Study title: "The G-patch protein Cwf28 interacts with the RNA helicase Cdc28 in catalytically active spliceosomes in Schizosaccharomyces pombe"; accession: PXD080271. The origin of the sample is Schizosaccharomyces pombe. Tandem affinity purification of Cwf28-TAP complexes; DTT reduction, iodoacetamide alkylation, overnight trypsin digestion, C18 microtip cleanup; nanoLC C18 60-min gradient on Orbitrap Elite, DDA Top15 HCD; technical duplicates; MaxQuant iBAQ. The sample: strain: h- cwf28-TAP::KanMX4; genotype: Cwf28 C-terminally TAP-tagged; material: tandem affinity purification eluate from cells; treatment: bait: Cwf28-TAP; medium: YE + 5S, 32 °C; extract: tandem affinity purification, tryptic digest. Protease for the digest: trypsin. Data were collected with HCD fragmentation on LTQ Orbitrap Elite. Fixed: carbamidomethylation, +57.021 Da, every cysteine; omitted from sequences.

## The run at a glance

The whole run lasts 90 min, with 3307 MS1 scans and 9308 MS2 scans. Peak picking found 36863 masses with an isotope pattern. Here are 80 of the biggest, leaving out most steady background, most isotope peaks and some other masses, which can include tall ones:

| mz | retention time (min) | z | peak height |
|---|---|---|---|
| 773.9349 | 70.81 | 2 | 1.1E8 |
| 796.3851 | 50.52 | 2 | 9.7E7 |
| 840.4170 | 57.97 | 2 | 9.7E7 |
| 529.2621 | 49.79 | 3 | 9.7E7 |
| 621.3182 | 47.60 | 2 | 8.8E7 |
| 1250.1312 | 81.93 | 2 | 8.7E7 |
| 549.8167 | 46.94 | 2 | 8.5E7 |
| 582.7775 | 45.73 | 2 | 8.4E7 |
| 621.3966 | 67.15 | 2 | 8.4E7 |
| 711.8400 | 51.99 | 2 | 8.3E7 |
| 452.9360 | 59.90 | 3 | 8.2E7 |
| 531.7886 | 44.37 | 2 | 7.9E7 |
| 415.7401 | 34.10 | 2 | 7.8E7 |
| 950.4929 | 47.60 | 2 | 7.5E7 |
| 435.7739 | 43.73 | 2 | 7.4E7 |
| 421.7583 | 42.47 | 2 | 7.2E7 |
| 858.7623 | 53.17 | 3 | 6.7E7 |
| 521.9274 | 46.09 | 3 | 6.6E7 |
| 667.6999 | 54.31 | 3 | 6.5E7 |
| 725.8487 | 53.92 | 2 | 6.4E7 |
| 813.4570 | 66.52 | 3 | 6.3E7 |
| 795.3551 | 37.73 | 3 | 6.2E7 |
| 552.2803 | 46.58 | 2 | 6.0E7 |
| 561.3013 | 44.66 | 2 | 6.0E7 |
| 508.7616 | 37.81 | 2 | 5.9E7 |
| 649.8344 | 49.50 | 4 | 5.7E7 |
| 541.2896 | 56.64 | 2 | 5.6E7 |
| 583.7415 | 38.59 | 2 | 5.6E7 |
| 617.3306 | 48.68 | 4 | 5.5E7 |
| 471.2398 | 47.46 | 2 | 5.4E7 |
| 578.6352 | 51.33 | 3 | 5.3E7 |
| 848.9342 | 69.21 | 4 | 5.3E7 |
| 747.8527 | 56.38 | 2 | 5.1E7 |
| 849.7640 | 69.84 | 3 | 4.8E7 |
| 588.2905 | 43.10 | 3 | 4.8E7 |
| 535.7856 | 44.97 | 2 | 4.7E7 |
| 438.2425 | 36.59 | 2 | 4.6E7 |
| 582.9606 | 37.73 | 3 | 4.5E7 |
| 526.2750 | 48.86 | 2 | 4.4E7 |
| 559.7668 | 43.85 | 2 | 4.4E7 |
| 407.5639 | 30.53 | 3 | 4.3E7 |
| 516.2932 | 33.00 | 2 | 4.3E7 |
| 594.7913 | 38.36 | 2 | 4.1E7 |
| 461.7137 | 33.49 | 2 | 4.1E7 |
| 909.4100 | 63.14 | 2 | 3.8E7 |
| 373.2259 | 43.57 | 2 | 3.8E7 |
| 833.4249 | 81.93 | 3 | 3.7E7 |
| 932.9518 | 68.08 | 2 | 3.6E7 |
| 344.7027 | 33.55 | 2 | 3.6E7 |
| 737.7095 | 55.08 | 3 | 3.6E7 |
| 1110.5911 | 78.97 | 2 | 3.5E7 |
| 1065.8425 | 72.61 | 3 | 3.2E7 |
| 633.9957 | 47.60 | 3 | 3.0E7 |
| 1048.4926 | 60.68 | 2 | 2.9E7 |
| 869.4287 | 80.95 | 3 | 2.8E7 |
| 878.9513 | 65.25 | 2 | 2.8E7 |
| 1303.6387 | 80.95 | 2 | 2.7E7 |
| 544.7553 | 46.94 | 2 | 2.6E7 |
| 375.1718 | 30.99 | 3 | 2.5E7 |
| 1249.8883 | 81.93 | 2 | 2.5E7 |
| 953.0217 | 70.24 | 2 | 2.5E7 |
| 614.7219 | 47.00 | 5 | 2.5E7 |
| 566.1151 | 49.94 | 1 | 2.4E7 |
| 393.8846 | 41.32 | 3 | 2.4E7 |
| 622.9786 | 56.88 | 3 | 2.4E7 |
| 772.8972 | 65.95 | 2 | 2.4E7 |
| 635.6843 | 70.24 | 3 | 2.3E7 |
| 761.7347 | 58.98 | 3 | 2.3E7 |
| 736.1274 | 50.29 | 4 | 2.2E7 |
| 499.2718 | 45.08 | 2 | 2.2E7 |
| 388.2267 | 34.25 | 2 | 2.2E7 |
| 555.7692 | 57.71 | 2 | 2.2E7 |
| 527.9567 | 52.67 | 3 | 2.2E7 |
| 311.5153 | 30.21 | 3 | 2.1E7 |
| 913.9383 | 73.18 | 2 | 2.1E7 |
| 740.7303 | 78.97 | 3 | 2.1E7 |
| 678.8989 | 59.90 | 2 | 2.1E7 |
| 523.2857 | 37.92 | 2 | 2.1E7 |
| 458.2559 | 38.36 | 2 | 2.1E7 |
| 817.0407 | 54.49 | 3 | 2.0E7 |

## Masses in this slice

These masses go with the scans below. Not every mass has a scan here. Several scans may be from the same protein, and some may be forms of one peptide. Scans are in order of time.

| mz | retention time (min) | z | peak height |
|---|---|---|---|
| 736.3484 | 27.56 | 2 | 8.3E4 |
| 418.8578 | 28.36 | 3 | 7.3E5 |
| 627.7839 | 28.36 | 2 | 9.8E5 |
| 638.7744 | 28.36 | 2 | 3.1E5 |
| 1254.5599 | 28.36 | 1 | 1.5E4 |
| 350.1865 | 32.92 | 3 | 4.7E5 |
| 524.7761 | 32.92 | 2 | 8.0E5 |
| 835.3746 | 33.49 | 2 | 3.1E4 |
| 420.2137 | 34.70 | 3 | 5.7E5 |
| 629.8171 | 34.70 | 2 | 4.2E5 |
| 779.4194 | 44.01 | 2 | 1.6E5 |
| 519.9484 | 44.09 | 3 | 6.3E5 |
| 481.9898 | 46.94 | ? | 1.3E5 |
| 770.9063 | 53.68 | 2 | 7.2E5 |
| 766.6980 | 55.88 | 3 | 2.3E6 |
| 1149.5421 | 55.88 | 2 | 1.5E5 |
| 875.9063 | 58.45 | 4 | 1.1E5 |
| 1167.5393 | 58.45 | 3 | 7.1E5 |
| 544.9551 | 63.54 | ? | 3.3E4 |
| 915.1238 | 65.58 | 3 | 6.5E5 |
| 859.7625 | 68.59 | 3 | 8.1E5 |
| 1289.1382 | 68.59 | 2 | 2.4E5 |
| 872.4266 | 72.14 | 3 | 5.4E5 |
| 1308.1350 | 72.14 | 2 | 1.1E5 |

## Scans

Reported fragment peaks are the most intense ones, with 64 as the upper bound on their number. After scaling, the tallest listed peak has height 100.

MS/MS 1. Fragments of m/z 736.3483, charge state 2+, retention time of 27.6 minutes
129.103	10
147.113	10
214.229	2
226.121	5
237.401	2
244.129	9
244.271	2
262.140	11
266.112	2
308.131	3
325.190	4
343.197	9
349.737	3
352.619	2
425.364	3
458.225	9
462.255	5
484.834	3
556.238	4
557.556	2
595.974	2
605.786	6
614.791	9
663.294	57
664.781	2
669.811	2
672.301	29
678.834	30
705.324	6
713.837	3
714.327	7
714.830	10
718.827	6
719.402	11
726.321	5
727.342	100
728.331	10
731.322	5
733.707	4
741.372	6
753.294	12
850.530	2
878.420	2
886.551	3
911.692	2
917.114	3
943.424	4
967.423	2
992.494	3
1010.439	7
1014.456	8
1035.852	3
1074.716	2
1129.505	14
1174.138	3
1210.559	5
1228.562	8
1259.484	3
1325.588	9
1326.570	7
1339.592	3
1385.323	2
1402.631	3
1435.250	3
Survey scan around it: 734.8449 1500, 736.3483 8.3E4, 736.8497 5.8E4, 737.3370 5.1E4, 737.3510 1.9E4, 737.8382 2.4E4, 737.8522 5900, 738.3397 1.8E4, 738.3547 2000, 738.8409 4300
Peptide candidates: {"DKVDASDKETVDK with a sodium ion in place of a proton (+21.982 Da) (unlocalised)": 0.90}
Protein: Probable heat shock protein ssa2 (ssa2, O59855)
Peak assignments: 129.10 -> y1-H2O, 147.11 -> y1, 226.12 -> b2-H2O, 244.13 -> b2, 262.14 -> y2, 266.11 -> int D[Cation:Na]K, 325.19 -> b3-H2O, 343.20 -> b3, 458.23 -> b4, 462.26 -> y4, 556.24 -> b10²⁺, 605.79 -> b11²⁺, 614.79 -> y11²⁺, 663.29 -> b12²⁺, 678.83 -> y12²⁺, 719.40 -> y6, 727.34 -> precursor-H2O²⁺, 753.29 -> b7, 943.42 -> y8, 1010.44 -> b9, 1014.46 -> y9, 1129.51 -> y10, 1210.56 -> b11, 1228.56 -> y11, 1325.59 -> b12

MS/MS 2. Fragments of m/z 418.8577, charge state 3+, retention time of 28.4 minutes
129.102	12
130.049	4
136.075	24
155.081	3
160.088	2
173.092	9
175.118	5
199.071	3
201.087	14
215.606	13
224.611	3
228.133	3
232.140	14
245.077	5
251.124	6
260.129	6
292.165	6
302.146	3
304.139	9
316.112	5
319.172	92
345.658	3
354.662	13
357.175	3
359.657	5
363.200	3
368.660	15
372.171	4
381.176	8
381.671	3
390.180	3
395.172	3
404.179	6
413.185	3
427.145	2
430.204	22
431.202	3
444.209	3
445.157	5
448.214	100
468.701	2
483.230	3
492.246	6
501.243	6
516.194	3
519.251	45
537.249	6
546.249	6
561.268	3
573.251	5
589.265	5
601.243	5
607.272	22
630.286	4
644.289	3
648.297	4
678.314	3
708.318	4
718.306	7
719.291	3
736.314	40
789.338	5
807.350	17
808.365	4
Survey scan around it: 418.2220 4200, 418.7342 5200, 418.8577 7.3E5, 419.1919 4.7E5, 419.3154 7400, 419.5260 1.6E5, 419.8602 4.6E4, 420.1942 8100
Peptide candidates: {"YKAEDEAESGR": 0.99}
Protein: Probable heat shock protein ssa2 (ssa2, O59855)
Peak assignments: 136.08 -> immonium Y, 160.09 -> y3²⁺, 173.09 -> int AE-CO, 175.12 -> y1, 201.09 -> int AE, 215.61 -> y4-H2O²⁺, 224.61 -> y4²⁺, 232.14 -> y2, 245.08 -> int ED, 251.12 -> y5-H2O²⁺, 260.13 -> y5²⁺, 292.17 -> b2, 302.15 -> y3-NH3, 304.14 -> b5²⁺, 316.11 -> int AED, 319.17 -> y3, 359.66 -> b6-H2O²⁺, 363.20 -> b3, 368.66 -> b6²⁺, 395.17 -> b7-H2O²⁺, 404.18 -> b7²⁺, 413.19 -> precursor-NH3³⁺, 430.20 -> y4-H2O, 444.21 -> int KAED, 445.16 -> int AEDE, 448.21 -> y4, 468.70 -> b8²⁺, 492.25 -> b4, 501.24 -> y5-H2O, 519.25 -> y5, 537.25 -> y10-H2O²⁺, 546.25 -> y10²⁺, 589.27 -> b5-H2O, 607.27 -> b5, 630.29 -> y6-H2O, 648.30 -> y6, 708.32 -> a6, 718.31 -> b6-H2O, 719.29 -> b6-NH3, 736.31 -> b6, 789.34 -> b7-H2O, 807.35 -> b7

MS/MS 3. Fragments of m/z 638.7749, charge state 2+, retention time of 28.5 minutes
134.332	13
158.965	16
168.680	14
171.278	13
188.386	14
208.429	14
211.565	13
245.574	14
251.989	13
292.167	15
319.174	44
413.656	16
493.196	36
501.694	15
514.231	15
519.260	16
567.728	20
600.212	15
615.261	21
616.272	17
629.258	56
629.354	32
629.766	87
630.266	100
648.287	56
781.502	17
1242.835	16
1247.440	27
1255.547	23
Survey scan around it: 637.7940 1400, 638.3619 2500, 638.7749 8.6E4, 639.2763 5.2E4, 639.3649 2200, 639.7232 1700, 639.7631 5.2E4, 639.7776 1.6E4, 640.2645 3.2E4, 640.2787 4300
Compared with scan 2, this peptide measures about 21.98 Da heavier. Shared peaks include that scan's b2, y3, y5 and y6. Moved by the same mass: that scan's b4 to 514.23, b5 to 629.26.
Peptide candidates: {"YKAEDEAESGR with a sodium ion in place of a proton (+21.982 Da) (unlocalised)": 0.90}
Protein: Probable heat shock protein ssa2 (ssa2, O59855)
Peak assignments: 292.17 -> b2, 319.17 -> y3, 493.20 -> y9²⁺, 514.23 -> b4, 519.26 -> y5, 629.26 -> b5, 629.77 -> precursor-H2O²⁺, 630.27 -> precursor-NH3²⁺, 648.29 -> y6

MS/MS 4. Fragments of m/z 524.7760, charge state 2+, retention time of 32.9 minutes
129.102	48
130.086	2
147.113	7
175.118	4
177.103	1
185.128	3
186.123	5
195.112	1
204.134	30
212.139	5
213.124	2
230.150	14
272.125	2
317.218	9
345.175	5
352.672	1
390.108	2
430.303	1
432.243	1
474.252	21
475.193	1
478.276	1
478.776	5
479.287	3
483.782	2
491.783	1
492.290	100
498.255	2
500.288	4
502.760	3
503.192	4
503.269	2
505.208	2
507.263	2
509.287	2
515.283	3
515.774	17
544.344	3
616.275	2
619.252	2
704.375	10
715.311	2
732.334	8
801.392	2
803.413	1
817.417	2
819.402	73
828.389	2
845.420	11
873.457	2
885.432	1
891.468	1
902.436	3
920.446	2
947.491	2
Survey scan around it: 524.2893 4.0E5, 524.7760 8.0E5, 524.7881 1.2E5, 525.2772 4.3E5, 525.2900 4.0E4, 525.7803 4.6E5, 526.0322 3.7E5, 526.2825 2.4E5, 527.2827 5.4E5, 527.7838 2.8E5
Peptide candidates: {"TKDCNLLGK": 0.99}
Protein: Probable heat shock protein ssa2 (ssa2, O59855) (or a close relative)
Peak assignments: 129.10 -> y1-H2O, 130.09 -> y1-NH3, 147.11 -> y1, 186.12 -> y2-H2O, 204.13 -> y2, 212.14 -> b2-H2O, 213.12 -> b2-NH3, 230.15 -> b2, 317.22 -> y3, 345.18 -> b3, 390.11 -> int DCN, 430.30 -> y4, 474.25 -> y8²⁺, 503.19 -> int DCNL, 505.21 -> b4, 515.77 -> precursor-H2O²⁺, 544.34 -> y5, 619.25 -> b5, 704.38 -> y6, 715.31 -> b6-NH3, 732.33 -> b6, 801.39 -> y7-H2O, 819.40 -> y7, 828.39 -> b7-NH3, 845.42 -> b7, 902.44 -> b8, 947.49 -> y8

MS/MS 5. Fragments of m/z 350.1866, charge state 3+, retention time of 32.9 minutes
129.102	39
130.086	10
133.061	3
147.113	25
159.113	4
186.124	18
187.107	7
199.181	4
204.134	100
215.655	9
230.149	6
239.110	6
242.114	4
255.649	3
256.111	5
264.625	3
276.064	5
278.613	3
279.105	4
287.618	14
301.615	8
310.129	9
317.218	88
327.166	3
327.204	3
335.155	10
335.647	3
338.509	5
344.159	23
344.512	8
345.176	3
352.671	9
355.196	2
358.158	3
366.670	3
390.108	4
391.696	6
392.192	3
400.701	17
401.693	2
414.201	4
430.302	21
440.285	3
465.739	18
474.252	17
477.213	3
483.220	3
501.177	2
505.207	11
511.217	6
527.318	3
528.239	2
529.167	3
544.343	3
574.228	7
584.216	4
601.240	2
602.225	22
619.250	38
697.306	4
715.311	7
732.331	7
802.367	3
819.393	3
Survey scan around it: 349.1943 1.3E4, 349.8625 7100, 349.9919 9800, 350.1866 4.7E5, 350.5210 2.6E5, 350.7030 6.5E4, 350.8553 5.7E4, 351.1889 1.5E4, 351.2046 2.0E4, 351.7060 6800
The same neutral mass as scan 4, in a different charge state and at about the same time. The peaks in common include scan 4's b5, b6, y1, y2, y3, y4, y5 and y8²⁺.
Peptide candidates: {"TKDCNLLGK": 0.99}
Protein: Probable heat shock protein ssa2 (ssa2, O59855) (or a close relative)
Peak assignments: 129.10 -> y1-H2O, 130.09 -> y1-NH3, 147.11 -> y1, 159.11 -> y3²⁺, 186.12 -> y2-H2O, 187.11 -> y2-NH3, 204.13 -> y2, 215.66 -> y4²⁺, 230.15 -> b2, 276.06 -> int DC, 301.62 -> b5-NH3²⁺, 310.13 -> b5²⁺, 317.22 -> y3, 327.17 -> b3-H2O, 344.51 -> precursor-NH3³⁺, 345.18 -> b3, 358.16 -> b6-NH3²⁺, 366.67 -> b6²⁺, 390.11 -> int DCN, 401.69 -> y7-NH3²⁺, 430.30 -> y4, 465.74 -> y8-NH3²⁺, 474.25 -> y8²⁺, 477.21 -> a4, 505.21 -> b4, 527.32 -> y5-NH3, 544.34 -> y5, 601.24 -> b5-H2O, 602.23 -> b5-NH3, 619.25 -> b5, 715.31 -> b6-NH3, 732.33 -> b6

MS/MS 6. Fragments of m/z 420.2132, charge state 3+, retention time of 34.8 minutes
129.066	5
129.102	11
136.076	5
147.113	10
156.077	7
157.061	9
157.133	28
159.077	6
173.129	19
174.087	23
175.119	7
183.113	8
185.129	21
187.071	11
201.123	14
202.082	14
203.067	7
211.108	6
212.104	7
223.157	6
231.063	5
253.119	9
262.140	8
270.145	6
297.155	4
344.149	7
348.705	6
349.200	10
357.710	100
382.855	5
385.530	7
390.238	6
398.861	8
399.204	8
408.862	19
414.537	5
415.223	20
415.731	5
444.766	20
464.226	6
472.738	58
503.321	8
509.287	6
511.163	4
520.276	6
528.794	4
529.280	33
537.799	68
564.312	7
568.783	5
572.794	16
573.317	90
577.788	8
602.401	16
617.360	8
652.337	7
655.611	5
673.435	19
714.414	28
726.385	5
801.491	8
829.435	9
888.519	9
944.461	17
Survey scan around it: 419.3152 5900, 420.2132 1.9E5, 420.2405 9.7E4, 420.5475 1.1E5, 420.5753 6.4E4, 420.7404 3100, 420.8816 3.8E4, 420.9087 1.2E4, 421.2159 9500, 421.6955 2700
Peptide candidates: {"NSLDDPNLKDK": 0.99}
Protein: Probable heat shock protein ssa2 (ssa2, O59855) (or a close relative)
Peak assignments: 129.10 -> y1-H2O, 147.11 -> y1, 173.13 -> int SL-CO, 174.09 -> a2, 183.11 -> int SL-H2O, 201.12 -> int SL, 202.08 -> b2, 203.07 -> int DD-CO, 212.10 -> int PN, 231.06 -> int DD, 262.14 -> y2, 297.16 -> b3-H2O, 348.71 -> y6-H2O²⁺, 349.20 -> y6-NH3²⁺, 357.71 -> y6²⁺, 390.24 -> y3, 414.54 -> precursor-NH3³⁺, 415.22 -> y7²⁺, 464.23 -> y8-NH3²⁺, 472.74 -> y8²⁺, 503.32 -> y4, 520.28 -> y9-H2O²⁺, 529.28 -> y9²⁺, 572.79 -> y10²⁺, 617.36 -> y5, 714.41 -> y6, 829.44 -> y7, 944.46 -> y8

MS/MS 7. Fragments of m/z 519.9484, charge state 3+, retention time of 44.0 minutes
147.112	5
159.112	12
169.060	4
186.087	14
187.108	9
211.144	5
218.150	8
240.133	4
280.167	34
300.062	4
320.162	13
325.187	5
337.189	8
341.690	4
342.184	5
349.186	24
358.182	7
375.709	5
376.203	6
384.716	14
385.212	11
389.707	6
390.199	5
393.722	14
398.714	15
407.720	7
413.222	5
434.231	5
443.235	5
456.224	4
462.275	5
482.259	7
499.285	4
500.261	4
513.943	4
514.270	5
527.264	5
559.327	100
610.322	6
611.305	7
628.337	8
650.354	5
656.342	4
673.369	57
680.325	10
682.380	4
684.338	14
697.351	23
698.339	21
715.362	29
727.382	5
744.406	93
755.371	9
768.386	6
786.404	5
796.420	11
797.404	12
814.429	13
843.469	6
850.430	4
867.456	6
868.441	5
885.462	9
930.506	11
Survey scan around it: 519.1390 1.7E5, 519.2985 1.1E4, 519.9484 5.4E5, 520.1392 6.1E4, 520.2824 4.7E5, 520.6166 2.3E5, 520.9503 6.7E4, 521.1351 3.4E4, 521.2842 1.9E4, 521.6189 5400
Peptide candidates: {"QKELESVANPIMAK": 0.99}
Protein: Probable heat shock protein ssa2 (ssa2, O59855)
Peak assignments: 147.11 -> y1, 159.11 -> int SV-CO, 186.09 -> int AN, 187.11 -> int SV, 211.14 -> int PI, 218.15 -> y2, 240.13 -> b2-NH3, 280.17 -> y5²⁺, 325.19 -> int NPI, 337.19 -> y6²⁺, 342.18 -> int PIM, 349.19 -> y3, 358.18 -> b6²⁺, 398.71 -> b7-H2O²⁺, 407.72 -> b7²⁺, 413.22 -> int PIMA, 434.23 -> b8-H2O²⁺, 443.24 -> b8²⁺, 456.22 -> int NPIM, 462.28 -> y4, 482.26 -> b4-NH3, 499.29 -> b4, 500.26 -> b9²⁺, 513.94 -> precursor-H2O³⁺, 514.27 -> precursor-NH3³⁺, 559.33 -> y5, 610.32 -> b5-H2O, 611.31 -> b5-NH3, 628.34 -> b5, 656.34 -> y6-NH3, 673.37 -> y6, 697.35 -> b6-H2O, 698.34 -> b6-NH3, 715.36 -> b6, 727.38 -> y7-NH3, 744.41 -> y7, 796.42 -> b7-H2O, 797.40 -> b7-NH3, 814.43 -> b7, 843.47 -> y8, 867.46 -> b8-H2O, 868.44 -> b8-NH3, 885.46 -> b8, 930.51 -> y9

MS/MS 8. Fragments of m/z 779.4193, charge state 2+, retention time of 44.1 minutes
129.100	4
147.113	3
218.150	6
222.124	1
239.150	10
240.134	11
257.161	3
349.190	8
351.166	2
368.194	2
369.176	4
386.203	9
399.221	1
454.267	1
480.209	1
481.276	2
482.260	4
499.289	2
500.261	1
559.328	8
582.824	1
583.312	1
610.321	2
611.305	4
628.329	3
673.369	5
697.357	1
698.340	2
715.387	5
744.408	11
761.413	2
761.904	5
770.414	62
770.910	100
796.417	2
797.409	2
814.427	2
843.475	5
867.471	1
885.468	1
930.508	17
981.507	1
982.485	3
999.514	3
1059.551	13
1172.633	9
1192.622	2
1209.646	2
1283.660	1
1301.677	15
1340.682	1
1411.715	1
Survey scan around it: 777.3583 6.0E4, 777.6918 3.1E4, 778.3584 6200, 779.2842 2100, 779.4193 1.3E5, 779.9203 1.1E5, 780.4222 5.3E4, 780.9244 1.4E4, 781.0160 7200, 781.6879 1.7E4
Same neutral mass as scan 7, at another charge and at about the same time. Shared peaks include scan 7's y1, y2, y3, y5, y6, y7, y8 and y9.
Peptide candidates: {"QKELESVANPIMAK": 0.99}
Protein: Probable heat shock protein ssa2 (ssa2, O59855)
Peak assignments: 147.11 -> y1, 218.15 -> y2, 239.15 -> b2-H2O, 240.13 -> b2-NH3, 257.16 -> b2, 349.19 -> y3, 368.19 -> b3-H2O, 369.18 -> b3-NH3, 386.20 -> b3, 481.28 -> b4-H2O, 482.26 -> b4-NH3, 499.29 -> b4, 500.26 -> b9²⁺, 559.33 -> y5, 610.32 -> b5-H2O, 611.31 -> b5-NH3, 628.33 -> b5, 673.37 -> y6, 697.36 -> b6-H2O, 698.34 -> b6-NH3, 715.39 -> y13²⁺, 744.41 -> y7, 770.41 -> precursor-H2O²⁺, 770.91 -> precursor-NH3²⁺, 796.42 -> b7-H2O, 797.41 -> b7-NH3, 814.43 -> b7, 843.48 -> y8, 885.47 -> b8, 930.51 -> y9, 981.51 -> b9-H2O, 982.49 -> b9-NH3, 999.51 -> b9, 1059.55 -> y10, 1172.63 -> y11, 1192.62 -> b11-NH3, 1209.65 -> b11, 1283.66 -> y12-H2O, 1301.68 -> y12, 1340.68 -> b12, 1411.72 -> b13

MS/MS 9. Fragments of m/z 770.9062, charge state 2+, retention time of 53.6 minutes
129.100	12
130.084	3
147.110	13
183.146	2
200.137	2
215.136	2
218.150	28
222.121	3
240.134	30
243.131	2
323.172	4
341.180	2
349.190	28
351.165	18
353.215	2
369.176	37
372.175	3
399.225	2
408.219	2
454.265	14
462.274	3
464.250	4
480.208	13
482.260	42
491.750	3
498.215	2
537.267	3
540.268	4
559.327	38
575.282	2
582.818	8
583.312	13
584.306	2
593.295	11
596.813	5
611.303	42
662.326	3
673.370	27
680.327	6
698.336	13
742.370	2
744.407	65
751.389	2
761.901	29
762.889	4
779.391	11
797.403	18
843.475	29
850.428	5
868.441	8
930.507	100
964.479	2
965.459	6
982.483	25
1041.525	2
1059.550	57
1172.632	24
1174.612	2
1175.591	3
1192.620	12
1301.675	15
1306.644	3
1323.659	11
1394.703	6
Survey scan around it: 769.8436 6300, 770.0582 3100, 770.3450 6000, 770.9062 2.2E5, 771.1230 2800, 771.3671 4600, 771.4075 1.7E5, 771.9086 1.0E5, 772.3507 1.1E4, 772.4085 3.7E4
Relative to scan 7, this peptide measures about 17.03 Da lighter. The peaks in common include scan 7's y2, y3, y4, y5, y6, y7, y8 and y9. Moved by the same mass: scan 7's b4 to 482.26, b5 to 611.30, b6 to 698.34, b7 to 797.40, b8 to 868.44.
Peptide candidates: {"[Gln->pyro-Glu]-QKELESVANPIMAK": 0.99}
Protein: Probable heat shock protein ssa2 (ssa2, O59855)
Peak assignments: 130.08 -> y1-NH3, 147.11 -> y1, 200.14 -> y2-H2O, 218.15 -> y2, 222.12 -> b2-H2O, 240.13 -> b2, 341.18 -> a3, 349.19 -> y3, 351.17 -> b3-H2O, 369.18 -> b3, 372.18 -> int ELE, 454.27 -> a4, 462.27 -> y4, 464.25 -> b4-H2O, 482.26 -> b4, 491.75 -> b9²⁺, 540.27 -> b10²⁺, 559.33 -> y5, 583.31 -> a5, 593.30 -> b5-H2O, 596.81 -> b11²⁺, 611.30 -> b5, 673.37 -> y6, 680.33 -> b6-H2O, 698.34 -> b6, 744.41 -> y7, 761.90 -> precursor-H2O²⁺, 779.39 -> b7-H2O, 797.40 -> b7, 843.48 -> y8, 850.43 -> b8-H2O, 868.44 -> b8, 930.51 -> y9, 964.48 -> b9-H2O, 965.46 -> b9-NH3, 982.48 -> b9, 1059.55 -> y10, 1172.63 -> y11, 1174.61 -> b11-H2O, 1175.59 -> b11-NH3, 1192.62 -> b11, 1301.68 -> y12, 1306.64 -> b12-NH3, 1323.66 -> b12, 1394.70 -> b13

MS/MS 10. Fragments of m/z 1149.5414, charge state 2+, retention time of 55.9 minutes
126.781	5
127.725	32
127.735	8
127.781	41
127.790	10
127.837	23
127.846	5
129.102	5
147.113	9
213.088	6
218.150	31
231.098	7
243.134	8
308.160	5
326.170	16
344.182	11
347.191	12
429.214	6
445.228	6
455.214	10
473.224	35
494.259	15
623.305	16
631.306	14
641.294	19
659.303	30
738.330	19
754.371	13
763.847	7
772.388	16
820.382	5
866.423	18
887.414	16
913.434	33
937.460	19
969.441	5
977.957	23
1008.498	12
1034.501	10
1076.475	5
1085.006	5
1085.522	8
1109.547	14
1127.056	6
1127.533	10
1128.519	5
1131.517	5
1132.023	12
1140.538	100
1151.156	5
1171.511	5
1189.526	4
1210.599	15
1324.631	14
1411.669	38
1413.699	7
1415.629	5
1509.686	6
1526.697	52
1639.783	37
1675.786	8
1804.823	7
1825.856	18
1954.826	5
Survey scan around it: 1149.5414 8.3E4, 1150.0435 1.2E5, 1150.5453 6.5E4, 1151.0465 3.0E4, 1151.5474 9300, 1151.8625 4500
Peptide candidates: {"ETIEWLDSNTTAAKDEFEAK": 0.99}
Protein: Probable heat shock protein ssa2 (ssa2, O59855)
Peak assignments: 129.10 -> y1-H2O, 147.11 -> y1, 213.09 -> b2-H2O, 218.15 -> y2, 231.10 -> b2, 243.13 -> int IE, 326.17 -> b3-H2O, 344.18 -> b3, 347.19 -> y3, 429.21 -> int IEW, 445.23 -> a4, 455.21 -> b4-H2O, 473.22 -> b4, 494.26 -> y4, 623.31 -> y5, 631.31 -> a5, 641.29 -> b5-H2O, 659.30 -> b5, 738.33 -> y6, 754.37 -> b6-H2O, 763.85 -> y14²⁺, 772.39 -> b6, 866.42 -> y7, 887.41 -> b7, 913.43 -> y16²⁺, 937.46 -> y8, 969.44 -> y17-NH3²⁺, 977.96 -> y17²⁺, 1008.50 -> y9, 1034.50 -> y18²⁺, 1109.55 -> y10, 1140.54 -> precursor-H2O²⁺, 1189.53 -> b10, 1210.60 -> y11, 1324.63 -> y12, 1411.67 -> y13, 1415.63 -> b13-NH3, 1509.69 -> y14-NH3, 1526.70 -> y14, 1639.78 -> y15, 1675.79 -> b15, 1804.82 -> b16, 1825.86 -> y16

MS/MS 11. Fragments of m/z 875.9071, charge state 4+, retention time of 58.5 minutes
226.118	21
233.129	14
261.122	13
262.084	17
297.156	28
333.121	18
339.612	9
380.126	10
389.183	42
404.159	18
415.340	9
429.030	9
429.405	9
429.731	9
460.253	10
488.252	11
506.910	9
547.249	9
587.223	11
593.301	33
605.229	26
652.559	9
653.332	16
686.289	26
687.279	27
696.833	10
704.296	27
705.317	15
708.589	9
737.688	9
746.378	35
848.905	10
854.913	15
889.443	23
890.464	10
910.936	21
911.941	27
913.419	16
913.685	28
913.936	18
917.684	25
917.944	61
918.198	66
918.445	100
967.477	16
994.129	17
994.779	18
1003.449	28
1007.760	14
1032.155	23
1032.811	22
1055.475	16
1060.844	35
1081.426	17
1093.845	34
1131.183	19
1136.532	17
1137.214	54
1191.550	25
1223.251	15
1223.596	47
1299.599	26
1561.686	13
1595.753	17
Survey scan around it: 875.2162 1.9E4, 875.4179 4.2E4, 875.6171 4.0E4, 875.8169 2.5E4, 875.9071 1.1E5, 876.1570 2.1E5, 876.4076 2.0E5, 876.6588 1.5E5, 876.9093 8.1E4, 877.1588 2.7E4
Peptide candidates: {"IYQAGGAPGGMPGAAPGAAPGAAPGAAPGGDNGPEVEEVD": 0.60}
Protein: Probable heat shock protein ssa2 (ssa2, O59855), if the peptide is right
Peak assignments: 1003.45 -> b11, 1299.60 -> b15, 1595.75 -> b19

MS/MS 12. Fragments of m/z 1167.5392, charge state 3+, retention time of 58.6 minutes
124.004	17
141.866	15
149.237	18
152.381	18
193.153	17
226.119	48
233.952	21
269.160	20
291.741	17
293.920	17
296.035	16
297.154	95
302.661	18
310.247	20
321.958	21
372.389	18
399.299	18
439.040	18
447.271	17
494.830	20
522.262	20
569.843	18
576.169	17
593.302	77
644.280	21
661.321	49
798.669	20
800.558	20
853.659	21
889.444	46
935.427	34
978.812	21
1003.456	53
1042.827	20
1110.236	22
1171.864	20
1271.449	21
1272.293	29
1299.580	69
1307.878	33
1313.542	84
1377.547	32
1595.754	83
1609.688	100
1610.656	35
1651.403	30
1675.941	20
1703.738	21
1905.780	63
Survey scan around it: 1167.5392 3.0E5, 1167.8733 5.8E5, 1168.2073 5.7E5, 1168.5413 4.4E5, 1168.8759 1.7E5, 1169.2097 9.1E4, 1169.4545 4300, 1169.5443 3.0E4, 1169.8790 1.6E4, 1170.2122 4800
Peptide candidates: {"IYQAGGAPGGMPGAAPGAAPGAAPGAAPGGDNGPEVEEVD": 0.60}
Protein: Probable heat shock protein ssa2 (ssa2, O59855), if the peptide is right
Peak assignments: 226.12 -> int GAP, 297.15 -> int PGAA, 661.32 -> b7, 1003.46 -> b11, 1313.54 -> y13, 1595.75 -> b19, 1609.69 -> y17

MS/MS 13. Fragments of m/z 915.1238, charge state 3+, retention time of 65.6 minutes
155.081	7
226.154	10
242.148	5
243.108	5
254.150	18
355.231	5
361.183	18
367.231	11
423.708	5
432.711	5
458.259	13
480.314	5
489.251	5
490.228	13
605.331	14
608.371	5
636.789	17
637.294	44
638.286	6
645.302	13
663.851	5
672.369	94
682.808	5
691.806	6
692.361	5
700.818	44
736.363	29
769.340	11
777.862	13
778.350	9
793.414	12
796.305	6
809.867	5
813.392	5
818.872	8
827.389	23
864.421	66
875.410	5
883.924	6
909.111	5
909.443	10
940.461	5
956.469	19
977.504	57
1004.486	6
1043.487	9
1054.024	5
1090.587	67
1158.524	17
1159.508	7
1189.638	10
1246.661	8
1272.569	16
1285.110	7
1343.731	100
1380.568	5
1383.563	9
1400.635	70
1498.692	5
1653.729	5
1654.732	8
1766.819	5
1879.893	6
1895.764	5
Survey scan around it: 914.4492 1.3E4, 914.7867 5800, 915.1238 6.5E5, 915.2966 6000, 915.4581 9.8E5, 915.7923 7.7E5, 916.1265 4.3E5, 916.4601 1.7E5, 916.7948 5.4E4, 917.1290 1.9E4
Peptide candidates: {"KSEIFSTYSDNQPGVLIQVFEGER": 0.99}
Protein: Probable heat shock protein ssa2 (ssa2, O59855)
Peak assignments: 155.08 -> int PG, 242.15 -> int IQ, 243.11 -> int NQ, 254.15 -> int PGV, 355.23 -> int LIQ, 361.18 -> y3, 367.23 -> int PGVL, 423.71 -> y7-H2O²⁺, 432.71 -> y7²⁺, 458.26 -> b4, 480.31 -> int PGVLI, 489.25 -> y8²⁺, 490.23 -> y4, 605.33 -> b5, 608.37 -> int PGVLIQ, 636.79 -> b11²⁺, 637.29 -> y5, 663.85 -> y12-NH3²⁺, 672.37 -> y12²⁺, 691.81 -> b12-H2O²⁺, 692.36 -> b6, 700.82 -> b12²⁺, 736.36 -> y6, 769.34 -> b14-NH3²⁺, 777.86 -> b14²⁺, 793.41 -> b7, 818.87 -> b15-NH3²⁺, 827.39 -> b15²⁺, 864.42 -> y7, 875.41 -> b16-NH3²⁺, 883.92 -> b16²⁺, 909.11 -> precursor-H2O³⁺, 909.44 -> precursor-NH3³⁺, 940.46 -> b17²⁺, 956.47 -> b8, 977.50 -> y8, 1004.49 -> b18²⁺, 1043.49 -> b9, 1054.02 -> b19²⁺, 1090.59 -> y9, 1158.52 -> b10, 1189.64 -> y10, 1246.66 -> y11, 1272.57 -> b11, 1285.11 -> b23²⁺, 1343.73 -> y12, 1400.64 -> b12

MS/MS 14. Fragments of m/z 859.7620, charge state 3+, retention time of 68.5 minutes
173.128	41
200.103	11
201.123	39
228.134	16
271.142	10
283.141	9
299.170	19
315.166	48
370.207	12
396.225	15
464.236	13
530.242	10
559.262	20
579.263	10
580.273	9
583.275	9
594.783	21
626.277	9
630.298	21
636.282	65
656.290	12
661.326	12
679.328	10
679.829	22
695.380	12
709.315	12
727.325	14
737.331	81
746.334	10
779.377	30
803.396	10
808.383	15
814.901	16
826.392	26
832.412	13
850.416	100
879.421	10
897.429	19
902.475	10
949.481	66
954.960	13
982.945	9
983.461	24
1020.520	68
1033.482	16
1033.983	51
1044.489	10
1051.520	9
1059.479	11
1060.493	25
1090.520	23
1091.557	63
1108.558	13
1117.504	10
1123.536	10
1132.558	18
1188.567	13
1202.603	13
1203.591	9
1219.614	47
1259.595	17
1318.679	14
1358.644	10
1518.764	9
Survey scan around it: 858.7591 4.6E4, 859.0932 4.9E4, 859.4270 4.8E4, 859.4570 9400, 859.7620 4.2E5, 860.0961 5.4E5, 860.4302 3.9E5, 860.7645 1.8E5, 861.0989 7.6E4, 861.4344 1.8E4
Peptide candidates: {"SINPDEAVAYGAAVQAAVLTGDTSEK": 0.99}
Protein: Probable heat shock protein ssa2 (ssa2, O59855)
Peak assignments: 173.13 -> a2, 200.10 -> int QA, 201.12 -> b2, 228.13 -> int IN, 271.14 -> int QAA, 299.17 -> int AVQ, 315.17 -> b3, 370.21 -> int AAVQ, 464.24 -> y4, 579.26 -> y5, 583.28 -> int PDEAVA, 636.28 -> y6, 656.29 -> b6, 709.32 -> b7-H2O, 727.33 -> b7, 737.33 -> y7, 808.38 -> b8-H2O, 826.39 -> b8, 832.41 -> y8-H2O, 850.42 -> y8, 879.42 -> b9-H2O, 897.43 -> b9, 949.48 -> y9, 1020.52 -> y10, 1060.49 -> b10, 1091.56 -> y11, 1117.50 -> b11, 1123.54 -> y23-NH3²⁺, 1219.61 -> y12, 1259.60 -> b13, 1318.68 -> y13, 1358.64 -> b14
Probable second peptide in the scan: GPQLITGFSAEEGVHYQNETIQR [z=3] - 283.14 -> b3, 396.23 -> b4, 1051.52 -> y8, 1188.57 -> y9

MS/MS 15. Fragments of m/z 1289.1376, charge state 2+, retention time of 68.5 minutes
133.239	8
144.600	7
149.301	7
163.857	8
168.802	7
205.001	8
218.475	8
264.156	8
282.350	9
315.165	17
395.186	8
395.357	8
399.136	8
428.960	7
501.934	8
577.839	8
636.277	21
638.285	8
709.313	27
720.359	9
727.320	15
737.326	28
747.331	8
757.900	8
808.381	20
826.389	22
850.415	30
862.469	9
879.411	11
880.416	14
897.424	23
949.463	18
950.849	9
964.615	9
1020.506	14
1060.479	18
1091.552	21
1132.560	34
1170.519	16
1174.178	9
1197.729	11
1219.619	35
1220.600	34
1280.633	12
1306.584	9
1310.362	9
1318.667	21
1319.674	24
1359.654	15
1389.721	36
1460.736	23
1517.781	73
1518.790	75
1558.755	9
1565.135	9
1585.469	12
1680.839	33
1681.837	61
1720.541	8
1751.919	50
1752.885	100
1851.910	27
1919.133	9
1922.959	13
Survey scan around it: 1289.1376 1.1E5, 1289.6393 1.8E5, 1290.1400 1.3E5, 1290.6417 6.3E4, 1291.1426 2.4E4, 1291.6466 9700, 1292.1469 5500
Same neutral mass as scan 14, in a different charge state and at about the same time. Recurring here: that scan's y6, y7, y8, y9, y10, y11, y12 and y13.
Peptide candidates: {"SINPDEAVAYGAAVQAAVLTGDTSEK": 0.99}
Protein: Probable heat shock protein ssa2 (ssa2, O59855)
Peak assignments: 315.17 -> b3, 395.19 -> b4-NH3, 636.28 -> y6, 638.29 -> b6-H2O, 709.31 -> b7-H2O, 727.32 -> b7, 737.33 -> y7, 808.38 -> b8-H2O, 826.39 -> b8, 850.42 -> y8, 879.41 -> b9-H2O, 880.42 -> b9-NH3, 897.42 -> b9, 949.46 -> y9, 1020.51 -> y10, 1060.48 -> b10, 1091.55 -> y11, 1170.52 -> b12-H2O, 1219.62 -> y12, 1280.63 -> precursor-NH3²⁺, 1318.67 -> y13, 1319.67 -> y13 13C, 1389.72 -> y14, 1460.74 -> y15, 1517.78 -> y16, 1518.79 -> y16 13C, 1680.84 -> y17, 1681.84 -> y17 13C

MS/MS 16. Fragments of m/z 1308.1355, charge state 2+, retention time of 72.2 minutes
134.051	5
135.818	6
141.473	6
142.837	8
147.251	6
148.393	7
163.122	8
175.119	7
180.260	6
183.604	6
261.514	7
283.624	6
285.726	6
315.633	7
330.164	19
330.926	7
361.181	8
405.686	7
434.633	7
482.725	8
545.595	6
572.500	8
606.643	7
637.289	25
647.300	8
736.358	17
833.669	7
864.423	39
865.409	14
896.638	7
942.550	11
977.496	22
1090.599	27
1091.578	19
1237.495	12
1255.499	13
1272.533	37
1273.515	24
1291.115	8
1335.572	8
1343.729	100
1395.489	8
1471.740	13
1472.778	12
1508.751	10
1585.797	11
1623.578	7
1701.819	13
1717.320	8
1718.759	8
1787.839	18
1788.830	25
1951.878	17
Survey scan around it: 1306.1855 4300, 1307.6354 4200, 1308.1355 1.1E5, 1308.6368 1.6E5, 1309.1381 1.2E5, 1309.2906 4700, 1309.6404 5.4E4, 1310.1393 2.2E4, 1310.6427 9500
Relative to scan 13, this peptide measures about 128.09 Da lighter. Shared peaks include that scan's y3, y5, y6, y7, y8, y9 and y12. Shifted by that mass: that scan's b4 to 330.16 (b3 here), b12 to 1272.53 (b11 here).
Peptide candidates: {"SEIFSTYSDNQPGVLIQVFEGER": 0.90}
Protein: Probable heat shock protein ssa2 (ssa2, O59855)
Peak assignments: 175.12 -> y1, 330.16 -> b3, 361.18 -> y3, 637.29 -> y5, 647.30 -> b6-H2O, 736.36 -> y6, 864.42 -> y7, 977.50 -> y8, 1090.60 -> y9, 1255.50 -> b11-NH3, 1272.53 -> b11, 1343.73 -> y12

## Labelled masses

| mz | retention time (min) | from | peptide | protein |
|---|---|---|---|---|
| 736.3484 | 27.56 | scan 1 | DKVDASDKETVDK and a sodium ion in place of a proton (+21.982 Da), position not fixed by the fragments | ssa2 |
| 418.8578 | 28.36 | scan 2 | YKAEDEAESGR | ssa2 |
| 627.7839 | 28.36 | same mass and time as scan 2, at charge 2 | YKAEDEAESGR | ssa2 |
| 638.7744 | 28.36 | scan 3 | YKAEDEAESGR, carrying a sodium ion in place of a proton (+21.982 Da) at an undetermined site | ssa2 |
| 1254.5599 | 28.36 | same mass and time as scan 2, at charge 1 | YKAEDEAESGR | ssa2 |
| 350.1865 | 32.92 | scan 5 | TKDCNLLGK | ssa2 (or a close relative) |
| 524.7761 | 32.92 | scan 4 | TKDCNLLGK | ssa2 (or a close relative) |
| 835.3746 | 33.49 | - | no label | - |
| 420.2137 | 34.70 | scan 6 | NSLDDPNLKDK | ssa2 (or a close relative) |
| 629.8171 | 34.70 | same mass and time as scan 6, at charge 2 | NSLDDPNLKDK | ssa2 (or a close relative) |
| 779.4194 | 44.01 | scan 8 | QKELESVANPIMAK | ssa2 |
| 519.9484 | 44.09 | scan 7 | QKELESVANPIMAK | ssa2 |
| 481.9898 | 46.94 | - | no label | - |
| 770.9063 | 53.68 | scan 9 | [Gln->pyro-Glu]-QKELESVANPIMAK | ssa2 |
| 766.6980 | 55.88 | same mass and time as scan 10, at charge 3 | ETIEWLDSNTTAAKDEFEAK | ssa2 |
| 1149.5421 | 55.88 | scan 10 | ETIEWLDSNTTAAKDEFEAK | ssa2 |
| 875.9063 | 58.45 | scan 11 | IYQAGGAPGGMPGAAPGAAPGAAPGAAPGGDNGPEVEEVD (uncertain) | ssa2, if the peptide is right |
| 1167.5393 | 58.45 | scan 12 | IYQAGGAPGGMPGAAPGAAPGAAPGAAPGGDNGPEVEEVD (uncertain) | ssa2, if the peptide is right |
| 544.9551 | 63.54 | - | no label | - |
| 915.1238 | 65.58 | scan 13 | KSEIFSTYSDNQPGVLIQVFEGER | ssa2 |
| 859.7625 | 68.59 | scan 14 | SINPDEAVAYGAAVQAAVLTGDTSEK | ssa2 |
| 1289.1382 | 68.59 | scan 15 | SINPDEAVAYGAAVQAAVLTGDTSEK | ssa2 |
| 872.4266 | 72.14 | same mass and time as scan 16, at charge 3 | SEIFSTYSDNQPGVLIQVFEGER | ssa2 |
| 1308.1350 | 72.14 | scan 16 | SEIFSTYSDNQPGVLIQVFEGER | ssa2 |

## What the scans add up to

- Scans 1, 2, 3, 4, 5, 6, 7, 8, 9, 10, 13, 14, 15 and 16: 9 peptides of Probable heat shock protein ssa2 (ssa2, O59855). These scans cover residues 360-385, 422-445, 448-456, 523-533, 549-570 and 574-607 of its 647 residues. 2 of the peptides could also come from a close relative. Scans 11 and 12 may belong here too.